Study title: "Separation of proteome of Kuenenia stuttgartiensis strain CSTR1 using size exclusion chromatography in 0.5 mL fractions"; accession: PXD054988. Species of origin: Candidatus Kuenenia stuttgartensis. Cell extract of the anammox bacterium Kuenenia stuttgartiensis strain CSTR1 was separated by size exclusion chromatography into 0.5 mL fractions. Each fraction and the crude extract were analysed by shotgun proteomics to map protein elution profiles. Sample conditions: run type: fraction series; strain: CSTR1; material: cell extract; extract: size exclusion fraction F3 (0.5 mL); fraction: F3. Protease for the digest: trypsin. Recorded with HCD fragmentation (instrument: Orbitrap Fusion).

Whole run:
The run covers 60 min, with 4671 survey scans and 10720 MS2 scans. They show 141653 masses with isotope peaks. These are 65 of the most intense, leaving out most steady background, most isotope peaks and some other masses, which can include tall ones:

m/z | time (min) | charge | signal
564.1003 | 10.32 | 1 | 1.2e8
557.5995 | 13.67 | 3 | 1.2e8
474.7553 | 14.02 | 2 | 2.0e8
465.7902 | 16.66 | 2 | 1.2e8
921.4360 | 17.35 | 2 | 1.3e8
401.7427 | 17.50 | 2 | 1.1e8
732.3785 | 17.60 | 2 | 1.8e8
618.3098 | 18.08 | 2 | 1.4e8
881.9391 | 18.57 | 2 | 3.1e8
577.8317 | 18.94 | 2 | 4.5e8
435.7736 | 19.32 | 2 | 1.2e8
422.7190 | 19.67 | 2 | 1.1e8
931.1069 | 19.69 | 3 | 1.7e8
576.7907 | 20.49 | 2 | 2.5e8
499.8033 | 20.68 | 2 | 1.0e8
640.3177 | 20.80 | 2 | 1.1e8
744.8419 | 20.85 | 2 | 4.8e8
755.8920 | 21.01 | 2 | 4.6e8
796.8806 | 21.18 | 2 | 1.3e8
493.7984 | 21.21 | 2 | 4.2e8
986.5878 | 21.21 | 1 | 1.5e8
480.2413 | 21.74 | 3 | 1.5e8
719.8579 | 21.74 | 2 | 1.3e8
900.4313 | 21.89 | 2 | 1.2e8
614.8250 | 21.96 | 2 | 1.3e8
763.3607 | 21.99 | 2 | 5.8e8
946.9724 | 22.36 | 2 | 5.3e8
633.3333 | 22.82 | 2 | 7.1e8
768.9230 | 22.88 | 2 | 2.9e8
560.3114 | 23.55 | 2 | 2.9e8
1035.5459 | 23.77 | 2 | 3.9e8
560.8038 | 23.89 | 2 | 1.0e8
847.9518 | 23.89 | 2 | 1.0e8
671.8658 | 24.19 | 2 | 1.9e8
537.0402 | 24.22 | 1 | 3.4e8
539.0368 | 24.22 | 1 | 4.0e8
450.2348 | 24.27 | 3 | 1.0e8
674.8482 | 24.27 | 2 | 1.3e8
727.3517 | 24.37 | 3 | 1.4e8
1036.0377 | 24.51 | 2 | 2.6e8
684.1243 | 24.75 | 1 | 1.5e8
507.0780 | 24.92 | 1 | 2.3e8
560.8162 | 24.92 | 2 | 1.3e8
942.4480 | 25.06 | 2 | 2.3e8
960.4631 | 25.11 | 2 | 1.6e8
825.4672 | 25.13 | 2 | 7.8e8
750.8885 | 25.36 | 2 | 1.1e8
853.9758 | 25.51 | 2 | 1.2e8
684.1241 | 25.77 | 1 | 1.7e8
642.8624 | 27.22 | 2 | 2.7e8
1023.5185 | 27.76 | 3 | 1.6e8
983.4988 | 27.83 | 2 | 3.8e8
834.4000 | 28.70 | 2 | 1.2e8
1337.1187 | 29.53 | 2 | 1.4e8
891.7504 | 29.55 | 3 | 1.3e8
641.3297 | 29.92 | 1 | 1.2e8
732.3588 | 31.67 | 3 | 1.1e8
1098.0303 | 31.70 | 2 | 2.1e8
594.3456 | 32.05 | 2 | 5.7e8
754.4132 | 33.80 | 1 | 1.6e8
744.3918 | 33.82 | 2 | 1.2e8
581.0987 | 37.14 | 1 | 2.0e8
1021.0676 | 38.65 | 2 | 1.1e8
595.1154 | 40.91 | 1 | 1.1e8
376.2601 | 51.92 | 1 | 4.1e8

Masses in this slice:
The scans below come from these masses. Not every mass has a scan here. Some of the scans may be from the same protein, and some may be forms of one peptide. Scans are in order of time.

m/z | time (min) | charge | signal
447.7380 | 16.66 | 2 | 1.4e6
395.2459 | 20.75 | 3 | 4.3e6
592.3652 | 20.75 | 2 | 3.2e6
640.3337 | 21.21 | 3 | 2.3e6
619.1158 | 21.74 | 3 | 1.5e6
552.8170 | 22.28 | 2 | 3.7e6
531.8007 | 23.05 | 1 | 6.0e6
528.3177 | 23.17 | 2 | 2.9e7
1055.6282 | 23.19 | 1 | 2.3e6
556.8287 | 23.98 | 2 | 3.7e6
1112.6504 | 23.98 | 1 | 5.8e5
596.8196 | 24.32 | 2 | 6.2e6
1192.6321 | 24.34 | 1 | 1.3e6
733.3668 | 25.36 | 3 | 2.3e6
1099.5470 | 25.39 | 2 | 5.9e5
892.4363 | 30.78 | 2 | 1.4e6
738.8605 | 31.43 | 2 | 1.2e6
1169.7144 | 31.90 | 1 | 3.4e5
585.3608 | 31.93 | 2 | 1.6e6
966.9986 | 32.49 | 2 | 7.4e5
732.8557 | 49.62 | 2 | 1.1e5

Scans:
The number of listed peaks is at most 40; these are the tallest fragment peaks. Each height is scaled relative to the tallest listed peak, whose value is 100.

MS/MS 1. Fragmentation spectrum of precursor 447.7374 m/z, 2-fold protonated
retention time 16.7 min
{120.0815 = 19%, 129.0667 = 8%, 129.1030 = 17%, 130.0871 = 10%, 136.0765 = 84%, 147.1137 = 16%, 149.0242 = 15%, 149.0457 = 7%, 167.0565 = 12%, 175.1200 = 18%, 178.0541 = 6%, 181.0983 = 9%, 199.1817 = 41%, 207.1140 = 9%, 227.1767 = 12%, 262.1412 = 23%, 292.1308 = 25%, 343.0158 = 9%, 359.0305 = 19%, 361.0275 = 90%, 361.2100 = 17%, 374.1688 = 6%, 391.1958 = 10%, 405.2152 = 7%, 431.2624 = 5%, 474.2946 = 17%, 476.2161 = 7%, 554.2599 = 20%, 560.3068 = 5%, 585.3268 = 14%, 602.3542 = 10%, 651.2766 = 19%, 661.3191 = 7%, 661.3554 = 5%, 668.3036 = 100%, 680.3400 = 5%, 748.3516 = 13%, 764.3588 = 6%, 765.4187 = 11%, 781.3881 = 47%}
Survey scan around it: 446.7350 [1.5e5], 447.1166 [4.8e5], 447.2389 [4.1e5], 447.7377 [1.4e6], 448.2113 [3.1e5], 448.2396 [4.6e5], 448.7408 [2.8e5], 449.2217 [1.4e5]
Interpretation: ILNYSER (secure)
Source protein: Putative membrane protein (KsCSTR_49040, Q1PVJ3, Kuenenia stuttgartiensis)
Labelled peaks: y1 at 175.1200, y3 at 391.1958, y4 at 554.2599, y5 at 668.3036, y6 at 781.3881, b2 at 227.1767, y3-NH3 at 374.1688, y5-NH3 at 651.2766, y6-NH3 at 764.3588, a2 at 199.1817, Y immonium at 136.0765
Another precursor seems to contribute: GAYQIVDK, 2+, precursor 447.24. Ions: b2 at 129.0667, y1 at 147.1137, y2 at 262.1412, b3 at 292.1308, y3 at 361.2100, y4 at 474.2946, y5 at 602.3542, y6 at 765.4187

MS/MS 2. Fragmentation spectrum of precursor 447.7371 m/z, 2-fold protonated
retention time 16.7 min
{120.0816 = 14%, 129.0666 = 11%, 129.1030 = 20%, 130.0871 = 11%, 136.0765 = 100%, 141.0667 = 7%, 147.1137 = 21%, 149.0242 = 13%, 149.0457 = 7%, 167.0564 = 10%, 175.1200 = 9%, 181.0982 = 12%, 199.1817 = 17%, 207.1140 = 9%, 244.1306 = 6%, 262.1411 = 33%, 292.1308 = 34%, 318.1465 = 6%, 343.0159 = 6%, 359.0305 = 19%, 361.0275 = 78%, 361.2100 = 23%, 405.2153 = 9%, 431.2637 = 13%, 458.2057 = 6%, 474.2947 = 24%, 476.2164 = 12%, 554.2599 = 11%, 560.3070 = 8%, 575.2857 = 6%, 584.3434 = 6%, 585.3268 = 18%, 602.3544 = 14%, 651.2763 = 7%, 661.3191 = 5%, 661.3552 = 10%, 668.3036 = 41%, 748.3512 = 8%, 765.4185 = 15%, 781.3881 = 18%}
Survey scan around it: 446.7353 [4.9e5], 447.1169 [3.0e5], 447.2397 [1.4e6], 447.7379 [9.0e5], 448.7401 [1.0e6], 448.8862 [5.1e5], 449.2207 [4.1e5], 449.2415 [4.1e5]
The same precursor as scan 1 and at about the same time. The peaks in common include scan 1's y1, y4, y5 and y6.
Interpretation: ILNYSER (secure)
Source protein: Putative membrane protein (KsCSTR_49040, Q1PVJ3, Kuenenia stuttgartiensis)
Labelled peaks: y1 at 175.1200, y4 at 554.2599, y5 at 668.3036, y6 at 781.3881, y5-NH3 at 651.2763, a2 at 199.1817, Y immonium at 136.0765
Another precursor seems to contribute: GAYQIVDK, 2+, precursor 447.24. Ions: b2 at 129.0666, y1 at 147.1137, y2 at 262.1411, b3 at 292.1308, y3 at 361.2100, y4 at 474.2947, y5 at 602.3544, y6 at 765.4185

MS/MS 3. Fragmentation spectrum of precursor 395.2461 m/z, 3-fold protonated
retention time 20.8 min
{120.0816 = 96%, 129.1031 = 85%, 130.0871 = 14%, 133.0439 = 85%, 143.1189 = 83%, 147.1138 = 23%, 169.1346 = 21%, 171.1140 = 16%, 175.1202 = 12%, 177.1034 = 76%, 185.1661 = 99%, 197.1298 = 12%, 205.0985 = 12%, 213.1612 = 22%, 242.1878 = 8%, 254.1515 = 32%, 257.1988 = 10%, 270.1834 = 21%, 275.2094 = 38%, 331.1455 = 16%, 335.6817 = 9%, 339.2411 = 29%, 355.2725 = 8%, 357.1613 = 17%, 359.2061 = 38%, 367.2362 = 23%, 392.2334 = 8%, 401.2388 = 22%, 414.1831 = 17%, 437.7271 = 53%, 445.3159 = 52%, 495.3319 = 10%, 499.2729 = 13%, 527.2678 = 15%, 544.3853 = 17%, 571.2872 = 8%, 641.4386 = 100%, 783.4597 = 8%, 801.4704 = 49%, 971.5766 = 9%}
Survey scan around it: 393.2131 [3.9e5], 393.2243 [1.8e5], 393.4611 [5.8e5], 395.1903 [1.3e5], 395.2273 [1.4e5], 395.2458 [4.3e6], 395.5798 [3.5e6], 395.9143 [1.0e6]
Interpretation: IVGIC[Carbamidomethyl]PVGIKK (secure)
Source protein: Uncharacterized protein (KsCSTR_32160, Q1Q4S1, Kuenenia stuttgartiensis)
Labelled peaks: y1 at 147.1138, y2 at 275.2094, y4 at 445.3159, y5 at 544.3853, y6 at 641.4386, y7 at 801.4704, y7^2 at 401.2388, y9 at 971.5766, b2 at 213.1612, b3 at 270.1834, y1-H2O at 129.1031, y1-NH3 at 130.0871, y2-H2O at 257.1988, a2 at 185.1661, a3 at 242.1878, int(PVG) at 254.1515, int(GIC[Carbamidomethyl]) at 331.1455, int(C[Carbamidomethyl]PV) at 357.1613, int(PVGI) at 367.2362, int(C[Carbamidomethyl]PVG) at 414.1831, int(PVGIK) at 495.3319, C(cam) immonium at 133.0439

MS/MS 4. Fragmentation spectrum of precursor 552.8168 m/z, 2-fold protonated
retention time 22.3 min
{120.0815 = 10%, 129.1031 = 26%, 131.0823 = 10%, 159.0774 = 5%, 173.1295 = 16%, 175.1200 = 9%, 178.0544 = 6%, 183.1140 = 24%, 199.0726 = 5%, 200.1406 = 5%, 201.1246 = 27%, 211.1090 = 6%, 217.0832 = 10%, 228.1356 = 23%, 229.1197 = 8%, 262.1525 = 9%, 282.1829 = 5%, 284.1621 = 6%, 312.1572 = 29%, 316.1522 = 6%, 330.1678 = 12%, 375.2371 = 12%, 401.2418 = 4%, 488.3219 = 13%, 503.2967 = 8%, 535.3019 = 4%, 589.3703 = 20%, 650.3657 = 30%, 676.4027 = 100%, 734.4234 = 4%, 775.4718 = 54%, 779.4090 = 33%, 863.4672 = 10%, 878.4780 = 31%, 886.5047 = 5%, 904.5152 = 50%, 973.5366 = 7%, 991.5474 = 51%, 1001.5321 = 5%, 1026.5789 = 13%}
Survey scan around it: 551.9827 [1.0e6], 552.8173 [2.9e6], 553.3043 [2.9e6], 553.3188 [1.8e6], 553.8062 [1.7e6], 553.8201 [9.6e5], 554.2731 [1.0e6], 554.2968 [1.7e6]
Interpretation: no peptide assigned

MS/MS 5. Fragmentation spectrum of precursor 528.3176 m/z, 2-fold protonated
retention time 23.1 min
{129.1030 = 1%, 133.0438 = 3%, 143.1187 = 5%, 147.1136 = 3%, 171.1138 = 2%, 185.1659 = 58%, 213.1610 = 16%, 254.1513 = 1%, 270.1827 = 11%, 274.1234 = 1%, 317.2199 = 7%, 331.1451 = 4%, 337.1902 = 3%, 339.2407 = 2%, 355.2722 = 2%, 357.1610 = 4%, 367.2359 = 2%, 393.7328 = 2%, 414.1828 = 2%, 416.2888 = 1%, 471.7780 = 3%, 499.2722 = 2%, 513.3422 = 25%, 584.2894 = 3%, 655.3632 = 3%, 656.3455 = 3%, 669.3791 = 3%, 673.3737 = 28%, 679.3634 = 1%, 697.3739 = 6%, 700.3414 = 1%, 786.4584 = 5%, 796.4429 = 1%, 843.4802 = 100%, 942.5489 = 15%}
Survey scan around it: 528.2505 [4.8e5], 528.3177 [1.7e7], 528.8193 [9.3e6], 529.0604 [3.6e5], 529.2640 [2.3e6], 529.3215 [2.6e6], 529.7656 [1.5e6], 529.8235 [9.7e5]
Against scan 3, the neutral mass is about 128.10 Da lighter. The peaks in common include that scan's b2, b3 and y1. Shifted by that mass, divided by the ion's charge: that scan's y4 to 317.2199 (y3 here), y5 to 416.2888 (y4 here), y6 to 513.3422 (y5 here), y7 to 673.3737 (y6 here), y7^2 to 337.1902 (y6^2 here).
Interpretation: IVGIC[Carbamidomethyl]PVGIK (secure)
Source protein: Uncharacterized protein (KsCSTR_32160, Q1Q4S1, Kuenenia stuttgartiensis)
Labelled peaks: y1 at 147.1136, y3 at 317.2199, y4 at 416.2888, y5 at 513.3422, y6 at 673.3737, y6^2 at 337.1902, y7 at 786.4584, y7^2 at 393.7328, y8 at 843.4802, y9 at 942.5489, y9^2 at 471.7780, b2 at 213.1610, b3 at 270.1827, b8 at 796.4429, y1-H2O at 129.1030, y6-NH3 at 656.3455, a2 at 185.1659, int(GI-CO) at 143.1187, int(GI) at 171.1138, int(PVG) at 254.1513, int(IC[Carbamidomethyl]) at 274.1234, int(GIC[Carbamidomethyl]) at 331.1451, int(C[Carbamidomethyl]PV) at 357.1610, int(PVGI) at 367.2359, int(C[Carbamidomethyl]PVG) at 414.1828, C(cam) immonium at 133.0438

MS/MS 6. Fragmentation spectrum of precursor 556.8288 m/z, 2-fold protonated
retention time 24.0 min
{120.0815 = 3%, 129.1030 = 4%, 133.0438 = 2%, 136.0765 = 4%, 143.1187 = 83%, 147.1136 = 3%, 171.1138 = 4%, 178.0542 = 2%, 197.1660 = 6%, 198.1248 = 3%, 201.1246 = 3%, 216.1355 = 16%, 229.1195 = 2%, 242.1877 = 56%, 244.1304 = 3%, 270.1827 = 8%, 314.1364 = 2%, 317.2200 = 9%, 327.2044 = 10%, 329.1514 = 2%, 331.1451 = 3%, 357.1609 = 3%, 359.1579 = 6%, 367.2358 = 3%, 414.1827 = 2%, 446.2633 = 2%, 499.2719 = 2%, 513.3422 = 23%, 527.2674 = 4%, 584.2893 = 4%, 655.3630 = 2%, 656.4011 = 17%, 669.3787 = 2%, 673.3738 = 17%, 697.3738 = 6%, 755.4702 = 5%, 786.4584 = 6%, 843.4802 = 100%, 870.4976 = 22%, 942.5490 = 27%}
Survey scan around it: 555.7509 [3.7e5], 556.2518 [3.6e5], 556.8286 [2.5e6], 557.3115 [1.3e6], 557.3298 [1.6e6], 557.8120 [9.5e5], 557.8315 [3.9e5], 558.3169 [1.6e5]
Against scan 5, this peptide measures about 57.02 Da heavier. Shared peaks include scan 5's y1, y3, y5, y6, y7, y8 and y9. Moved by the same mass: that scan's b2 to 270.1827, b3 to 327.2044.
Interpretation: [Carbamidomethyl]-IVGIC[Carbamidomethyl]PVGIK (probable)
Source protein: Uncharacterized protein (KsCSTR_32160, Q1Q4S1, Kuenenia stuttgartiensis)
Labelled peaks: y1 at 147.1136, y3 at 317.2200, y5 at 513.3422, y6 at 673.3738, y7 at 786.4584, y8 at 843.4802, y9 at 942.5490, b1 at 171.1138, b2 at 270.1827, b3 at 327.2044, b6 at 697.3738, y1-H2O at 129.1030, a1 at 143.1187, a2 at 242.1877, a6 at 669.3787, int(GIC[Carbamidomethyl]) at 331.1451, int(C[Carbamidomethyl]PV) at 357.1609, int(PVGI) at 367.2358, int(C[Carbamidomethyl]PVG) at 414.1827, C(cam) immonium at 133.0438

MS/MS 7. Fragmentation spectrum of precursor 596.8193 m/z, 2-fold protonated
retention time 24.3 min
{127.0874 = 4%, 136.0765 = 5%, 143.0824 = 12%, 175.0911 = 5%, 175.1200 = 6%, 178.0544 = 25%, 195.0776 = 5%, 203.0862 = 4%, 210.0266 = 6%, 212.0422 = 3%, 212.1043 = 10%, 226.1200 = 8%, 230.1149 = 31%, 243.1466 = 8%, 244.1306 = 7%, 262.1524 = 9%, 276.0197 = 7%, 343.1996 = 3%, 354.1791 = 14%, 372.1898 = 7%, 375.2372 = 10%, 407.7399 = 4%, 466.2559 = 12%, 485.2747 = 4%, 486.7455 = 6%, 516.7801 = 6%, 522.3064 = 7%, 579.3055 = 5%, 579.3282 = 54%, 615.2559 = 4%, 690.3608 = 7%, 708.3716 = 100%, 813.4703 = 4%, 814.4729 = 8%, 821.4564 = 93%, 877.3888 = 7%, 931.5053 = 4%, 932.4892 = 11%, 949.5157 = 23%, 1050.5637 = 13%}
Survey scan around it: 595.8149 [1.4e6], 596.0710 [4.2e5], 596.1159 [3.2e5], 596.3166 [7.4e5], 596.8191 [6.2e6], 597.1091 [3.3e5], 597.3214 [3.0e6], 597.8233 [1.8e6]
Interpretation: AATQIEGFLSR (secure)
Source protein: LemA family protein (KsCSTR_42050, Q1PXH0, Kuenenia stuttgartiensis)
Labelled peaks: y1 at 175.1200, y2 at 262.1524, y3 at 375.2372, y4 at 522.3064, y5 at 579.3282, y6 at 708.3716, y7 at 821.4564, y8 at 949.5157, y9 at 1050.5637, b2 at 143.0824, b3 at 244.1306, b4 at 372.1898, b5 at 485.2747, y6-H2O at 690.3608, y8-NH3 at 932.4892, y8-H2O^2 at 466.2559, y9-H2O^2 at 516.7801, b3-H2O at 226.1200, b4-H2O at 354.1791, int(TQ-H2O) at 212.1043, int(TQ) at 230.1149, int(TQI) at 343.1996

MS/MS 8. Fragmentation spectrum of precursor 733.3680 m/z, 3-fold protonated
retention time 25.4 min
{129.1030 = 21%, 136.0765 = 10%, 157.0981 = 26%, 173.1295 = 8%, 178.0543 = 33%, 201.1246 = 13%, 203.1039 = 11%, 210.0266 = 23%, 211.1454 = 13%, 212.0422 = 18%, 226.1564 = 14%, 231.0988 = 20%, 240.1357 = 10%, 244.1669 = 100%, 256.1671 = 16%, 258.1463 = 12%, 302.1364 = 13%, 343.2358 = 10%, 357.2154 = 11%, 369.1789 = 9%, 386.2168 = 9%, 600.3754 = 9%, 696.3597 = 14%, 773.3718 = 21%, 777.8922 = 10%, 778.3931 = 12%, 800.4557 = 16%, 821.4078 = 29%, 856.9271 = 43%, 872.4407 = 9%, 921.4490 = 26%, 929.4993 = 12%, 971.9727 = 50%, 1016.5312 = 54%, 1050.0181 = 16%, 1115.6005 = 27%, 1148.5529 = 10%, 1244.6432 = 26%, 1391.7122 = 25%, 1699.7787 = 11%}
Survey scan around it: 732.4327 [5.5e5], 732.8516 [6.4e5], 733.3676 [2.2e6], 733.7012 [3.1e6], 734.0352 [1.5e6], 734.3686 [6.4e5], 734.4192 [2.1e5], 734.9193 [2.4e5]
Interpretation: VGVTEASYFEVSEAEKEVPK (secure)
Source protein: LemA family protein (KsCSTR_42050, Q1PXH0, Kuenenia stuttgartiensis)
Labelled peaks: y2 at 244.1669, y3 at 343.2358, y5 at 600.3754, y7 at 800.4557, y8 at 929.4993, y9 at 1016.5312, y10 at 1115.6005, y11 at 1244.6432, y12 at 1391.7122, y12^2 at 696.3597, y13^2 at 777.8922, y14^2 at 821.4078, y15^2 at 856.9271, y16^2 at 921.4490, y17^2 at 971.9727, y19^2 at 1050.0181, b2 at 157.0981, b3 at 256.1671, b4 at 357.2154, y2-H2O at 226.1564, a2 at 129.1030, int(VT-CO) at 173.1295, int(VT) at 201.1246, int(TE-CO) at 203.1039, int(TE) at 231.0988, int(EK-H2O) at 240.1357, int(EK) at 258.1463, int(TEA) at 302.1364, Y immonium at 136.0765, y13^2 iso1 at 778.3931

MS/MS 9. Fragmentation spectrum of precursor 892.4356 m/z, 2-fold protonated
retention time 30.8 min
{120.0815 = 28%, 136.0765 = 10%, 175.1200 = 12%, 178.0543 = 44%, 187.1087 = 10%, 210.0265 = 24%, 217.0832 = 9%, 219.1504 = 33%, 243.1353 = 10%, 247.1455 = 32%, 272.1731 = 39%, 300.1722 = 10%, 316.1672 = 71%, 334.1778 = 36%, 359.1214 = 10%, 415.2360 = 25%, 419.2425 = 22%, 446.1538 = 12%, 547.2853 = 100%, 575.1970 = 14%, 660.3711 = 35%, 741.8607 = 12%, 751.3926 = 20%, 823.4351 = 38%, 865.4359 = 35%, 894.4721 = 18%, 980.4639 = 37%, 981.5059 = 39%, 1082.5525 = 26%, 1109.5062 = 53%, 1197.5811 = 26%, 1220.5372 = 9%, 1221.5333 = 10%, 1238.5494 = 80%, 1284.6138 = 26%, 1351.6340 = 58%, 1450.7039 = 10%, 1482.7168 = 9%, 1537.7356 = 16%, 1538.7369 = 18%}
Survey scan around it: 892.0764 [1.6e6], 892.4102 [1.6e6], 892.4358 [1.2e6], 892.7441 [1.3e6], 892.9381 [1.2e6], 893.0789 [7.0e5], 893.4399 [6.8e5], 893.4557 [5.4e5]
Interpretation: VFSVLEEDNGFQFPR (secure)
Source protein: Putative membrane protein (KsCSTR_49040, Q1PVJ3, Kuenenia stuttgartiensis)
Labelled peaks: y1 at 175.1200, y2 at 272.1731, y3 at 419.2425, y6 at 751.3926, y7 at 865.4359, y8 at 980.4639, y9 at 1109.5062, y10 at 1238.5494, y11 at 1351.6340, y12 at 1450.7039, y13 at 1537.7356, b2 at 247.1455, b3 at 334.1778, y10-NH3 at 1221.5333, b3-H2O at 316.1672, b4-H2O at 415.2360, a2 at 219.1504, int(SV) at 187.1087, int(LE) at 243.1353, int(EDN) at 359.1214, F immonium at 120.0815, y13 iso1 at 1538.7369

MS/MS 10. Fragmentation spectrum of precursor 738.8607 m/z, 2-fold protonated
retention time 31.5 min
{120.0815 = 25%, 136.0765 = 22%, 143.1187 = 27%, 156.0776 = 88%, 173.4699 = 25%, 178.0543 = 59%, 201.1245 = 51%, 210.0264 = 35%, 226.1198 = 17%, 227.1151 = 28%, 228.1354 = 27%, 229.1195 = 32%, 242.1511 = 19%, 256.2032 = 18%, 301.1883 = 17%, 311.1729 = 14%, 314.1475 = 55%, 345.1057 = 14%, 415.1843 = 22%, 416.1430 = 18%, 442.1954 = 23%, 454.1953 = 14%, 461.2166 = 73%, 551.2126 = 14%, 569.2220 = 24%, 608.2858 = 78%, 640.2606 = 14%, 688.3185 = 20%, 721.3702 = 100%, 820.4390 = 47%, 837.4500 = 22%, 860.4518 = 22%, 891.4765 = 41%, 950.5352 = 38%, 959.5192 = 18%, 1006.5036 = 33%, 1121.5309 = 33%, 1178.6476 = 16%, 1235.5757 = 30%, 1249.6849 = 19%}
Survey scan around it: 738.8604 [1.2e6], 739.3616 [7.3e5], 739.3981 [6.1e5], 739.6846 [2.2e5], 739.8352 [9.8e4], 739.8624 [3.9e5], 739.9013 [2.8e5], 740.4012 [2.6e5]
Interpretation: AGLNDDAVLFFSAH (secure)
Source protein: Putative PQQ biosynthesis protein C (pqqC, Q1PYI1, Kuenenia stuttgartiensis)
Labelled peaks: y1 at 156.0776, y2 at 227.1151, y3 at 314.1475, y4 at 461.2166, y5 at 608.2858, y6 at 721.3702, y7 at 820.4390, y8 at 891.4765, y9 at 1006.5036, y10 at 1121.5309, y11 at 1235.5757, b3 at 242.1511, b5-NH3 at 454.1953, b6-NH3 at 569.2220, b7-NH3 at 640.2606, int(LN) at 228.1354, int(NDD) at 345.1057, int(NDDA) at 416.1430, F immonium at 120.0815

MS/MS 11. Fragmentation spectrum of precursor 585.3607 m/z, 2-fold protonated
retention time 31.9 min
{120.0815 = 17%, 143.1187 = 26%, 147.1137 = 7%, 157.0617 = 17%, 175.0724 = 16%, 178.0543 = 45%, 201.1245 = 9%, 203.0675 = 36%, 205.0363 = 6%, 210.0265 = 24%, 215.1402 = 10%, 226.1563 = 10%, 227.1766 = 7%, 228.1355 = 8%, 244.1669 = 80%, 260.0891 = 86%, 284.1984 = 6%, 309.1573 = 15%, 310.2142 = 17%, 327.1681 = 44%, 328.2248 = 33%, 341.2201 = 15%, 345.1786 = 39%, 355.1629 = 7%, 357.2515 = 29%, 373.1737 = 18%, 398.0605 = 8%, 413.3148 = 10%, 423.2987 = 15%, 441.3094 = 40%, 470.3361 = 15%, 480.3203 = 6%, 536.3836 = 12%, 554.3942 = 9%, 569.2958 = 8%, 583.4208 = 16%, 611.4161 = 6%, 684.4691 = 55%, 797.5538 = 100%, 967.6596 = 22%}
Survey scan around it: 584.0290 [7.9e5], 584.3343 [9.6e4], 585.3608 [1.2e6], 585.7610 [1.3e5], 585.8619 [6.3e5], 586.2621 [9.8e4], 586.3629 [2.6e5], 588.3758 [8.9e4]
Interpretation: SDGILTIILPK (secure)
Source protein: Putative small heat shock protein (hsp, Q1PVQ3, Kuenenia stuttgartiensis)
Labelled peaks: y1 at 147.1137, y2 at 244.1669, y3 at 357.2515, y4 at 470.3361, y5 at 583.4208, y6 at 684.4691, y7 at 797.5538, y9 at 967.6596, b2 at 203.0675, b3 at 260.0891, b4 at 373.1737, y2-H2O at 226.1563, b4-H2O at 355.1629, b6-H2O at 569.2958, a2 at 175.0724, a4 at 345.1786, int(LT) at 215.1402, int(IL) at 227.1766, int(GIL) at 284.1984, int(ILT-H2O) at 310.2142, int(ILT) at 328.2248, int(ILTI) at 441.3094

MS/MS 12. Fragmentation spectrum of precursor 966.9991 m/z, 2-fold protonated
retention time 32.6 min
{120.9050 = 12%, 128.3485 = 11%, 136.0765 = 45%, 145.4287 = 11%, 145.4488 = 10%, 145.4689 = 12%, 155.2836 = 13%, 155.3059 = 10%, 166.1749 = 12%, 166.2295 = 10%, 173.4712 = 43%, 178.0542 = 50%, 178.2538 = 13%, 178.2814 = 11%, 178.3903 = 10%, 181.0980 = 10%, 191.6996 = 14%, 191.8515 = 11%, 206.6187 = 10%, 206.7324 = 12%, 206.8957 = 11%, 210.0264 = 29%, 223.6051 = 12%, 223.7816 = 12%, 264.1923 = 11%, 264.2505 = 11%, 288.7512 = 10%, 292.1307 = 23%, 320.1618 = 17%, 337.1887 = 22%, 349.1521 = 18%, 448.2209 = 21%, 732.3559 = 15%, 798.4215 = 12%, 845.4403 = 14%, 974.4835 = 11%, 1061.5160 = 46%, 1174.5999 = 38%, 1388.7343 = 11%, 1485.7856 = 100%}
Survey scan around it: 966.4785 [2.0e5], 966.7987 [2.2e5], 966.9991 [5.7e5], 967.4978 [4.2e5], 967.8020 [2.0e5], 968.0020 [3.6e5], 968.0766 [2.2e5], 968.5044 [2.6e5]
Interpretation: VGYQPTLLSELAEVEER (secure)
Source protein: ATP synthase subunit beta (atpD_1, A0A2C9CGG2, Kuenenia stuttgartiensis)
Labelled peaks: y6 at 732.3559, y7 at 845.4403, y8 at 974.4835, y9 at 1061.5160, y10 at 1174.5999, y12 at 1388.7343, y13 at 1485.7856, b3 at 320.1618, b4 at 448.2209, y14-H2O^2 at 798.4215, int(YQ) at 292.1307, int(GYQ) at 349.1521, Y immonium at 136.0765

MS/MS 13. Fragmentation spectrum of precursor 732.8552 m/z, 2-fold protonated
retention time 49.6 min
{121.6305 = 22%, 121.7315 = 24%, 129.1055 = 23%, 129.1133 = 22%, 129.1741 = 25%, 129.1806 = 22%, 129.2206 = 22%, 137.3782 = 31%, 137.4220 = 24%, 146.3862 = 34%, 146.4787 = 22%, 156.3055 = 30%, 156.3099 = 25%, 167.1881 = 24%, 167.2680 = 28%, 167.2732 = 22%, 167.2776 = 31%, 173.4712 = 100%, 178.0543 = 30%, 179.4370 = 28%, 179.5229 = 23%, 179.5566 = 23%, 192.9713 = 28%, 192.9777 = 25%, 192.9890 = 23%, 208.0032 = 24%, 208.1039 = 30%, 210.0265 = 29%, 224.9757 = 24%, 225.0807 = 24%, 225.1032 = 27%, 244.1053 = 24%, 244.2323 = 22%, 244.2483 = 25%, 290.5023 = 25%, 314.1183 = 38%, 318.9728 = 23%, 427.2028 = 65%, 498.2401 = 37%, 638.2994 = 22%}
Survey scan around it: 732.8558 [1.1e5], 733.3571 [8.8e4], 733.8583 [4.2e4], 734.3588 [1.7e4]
Interpretation: no confident match

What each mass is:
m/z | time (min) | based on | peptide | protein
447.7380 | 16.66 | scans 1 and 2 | ILNYSER | Putative membrane protein (Q1PVJ3)
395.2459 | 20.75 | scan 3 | IVGIC[Carbamidomethyl]PVGIKK | Uncharacterized protein (Q1Q4S1)
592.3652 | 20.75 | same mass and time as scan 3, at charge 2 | IVGIC[Carbamidomethyl]PVGIKK | Uncharacterized protein (Q1Q4S1)
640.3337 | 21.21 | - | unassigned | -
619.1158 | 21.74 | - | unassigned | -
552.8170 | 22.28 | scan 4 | unassigned | -
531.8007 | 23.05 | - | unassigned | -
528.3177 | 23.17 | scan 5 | IVGIC[Carbamidomethyl]PVGIK | Uncharacterized protein (Q1Q4S1)
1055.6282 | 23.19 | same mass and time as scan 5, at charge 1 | IVGIC[Carbamidomethyl]PVGIK | Uncharacterized protein (Q1Q4S1)
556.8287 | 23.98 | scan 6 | [Carbamidomethyl]-IVGIC[Carbamidomethyl]PVGIK | Uncharacterized protein (Q1Q4S1)
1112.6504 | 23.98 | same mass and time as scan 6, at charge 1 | [Carbamidomethyl]-IVGIC[Carbamidomethyl]PVGIK | Uncharacterized protein (Q1Q4S1)
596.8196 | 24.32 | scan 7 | AATQIEGFLSR | LemA family protein (Q1PXH0)
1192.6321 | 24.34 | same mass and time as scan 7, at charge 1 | AATQIEGFLSR | LemA family protein (Q1PXH0)
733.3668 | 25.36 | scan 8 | VGVTEASYFEVSEAEKEVPK | LemA family protein (Q1PXH0)
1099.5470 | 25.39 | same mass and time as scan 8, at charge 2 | VGVTEASYFEVSEAEKEVPK | LemA family protein (Q1PXH0)
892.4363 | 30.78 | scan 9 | VFSVLEEDNGFQFPR | Putative membrane protein (Q1PVJ3)
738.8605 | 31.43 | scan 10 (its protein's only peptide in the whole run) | AGLNDDAVLFFSAH | pqqC (rests on one peptide)
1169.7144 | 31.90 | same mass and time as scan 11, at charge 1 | SDGILTIILPK | hsp
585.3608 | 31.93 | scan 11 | SDGILTIILPK | hsp
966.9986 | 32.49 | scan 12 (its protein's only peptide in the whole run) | VGYQPTLLSELAEVEER | ATP synthase subunit beta (A0A2C9CGG2) (rests on one peptide)
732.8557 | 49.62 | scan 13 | unassigned | -

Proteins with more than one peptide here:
- Scans 1, 2 and 9: 2 peptides of Putative membrane protein (KsCSTR_49040, Q1PVJ3, Kuenenia stuttgartiensis). These scans cover residues 370-384 and 542-548 of its 943 residues.
- Scans 3, 5 and 6: 2 peptides of Uncharacterized protein (KsCSTR_32160, Q1Q4S1, Kuenenia stuttgartiensis). These scans cover residues 10-20 of its 77 residues.
- Scans 7 and 8: 2 peptides of LemA family protein (KsCSTR_42050, Q1PXH0, Kuenenia stuttgartiensis). These scans cover residues 94-104 and 165-184 of its 187 residues.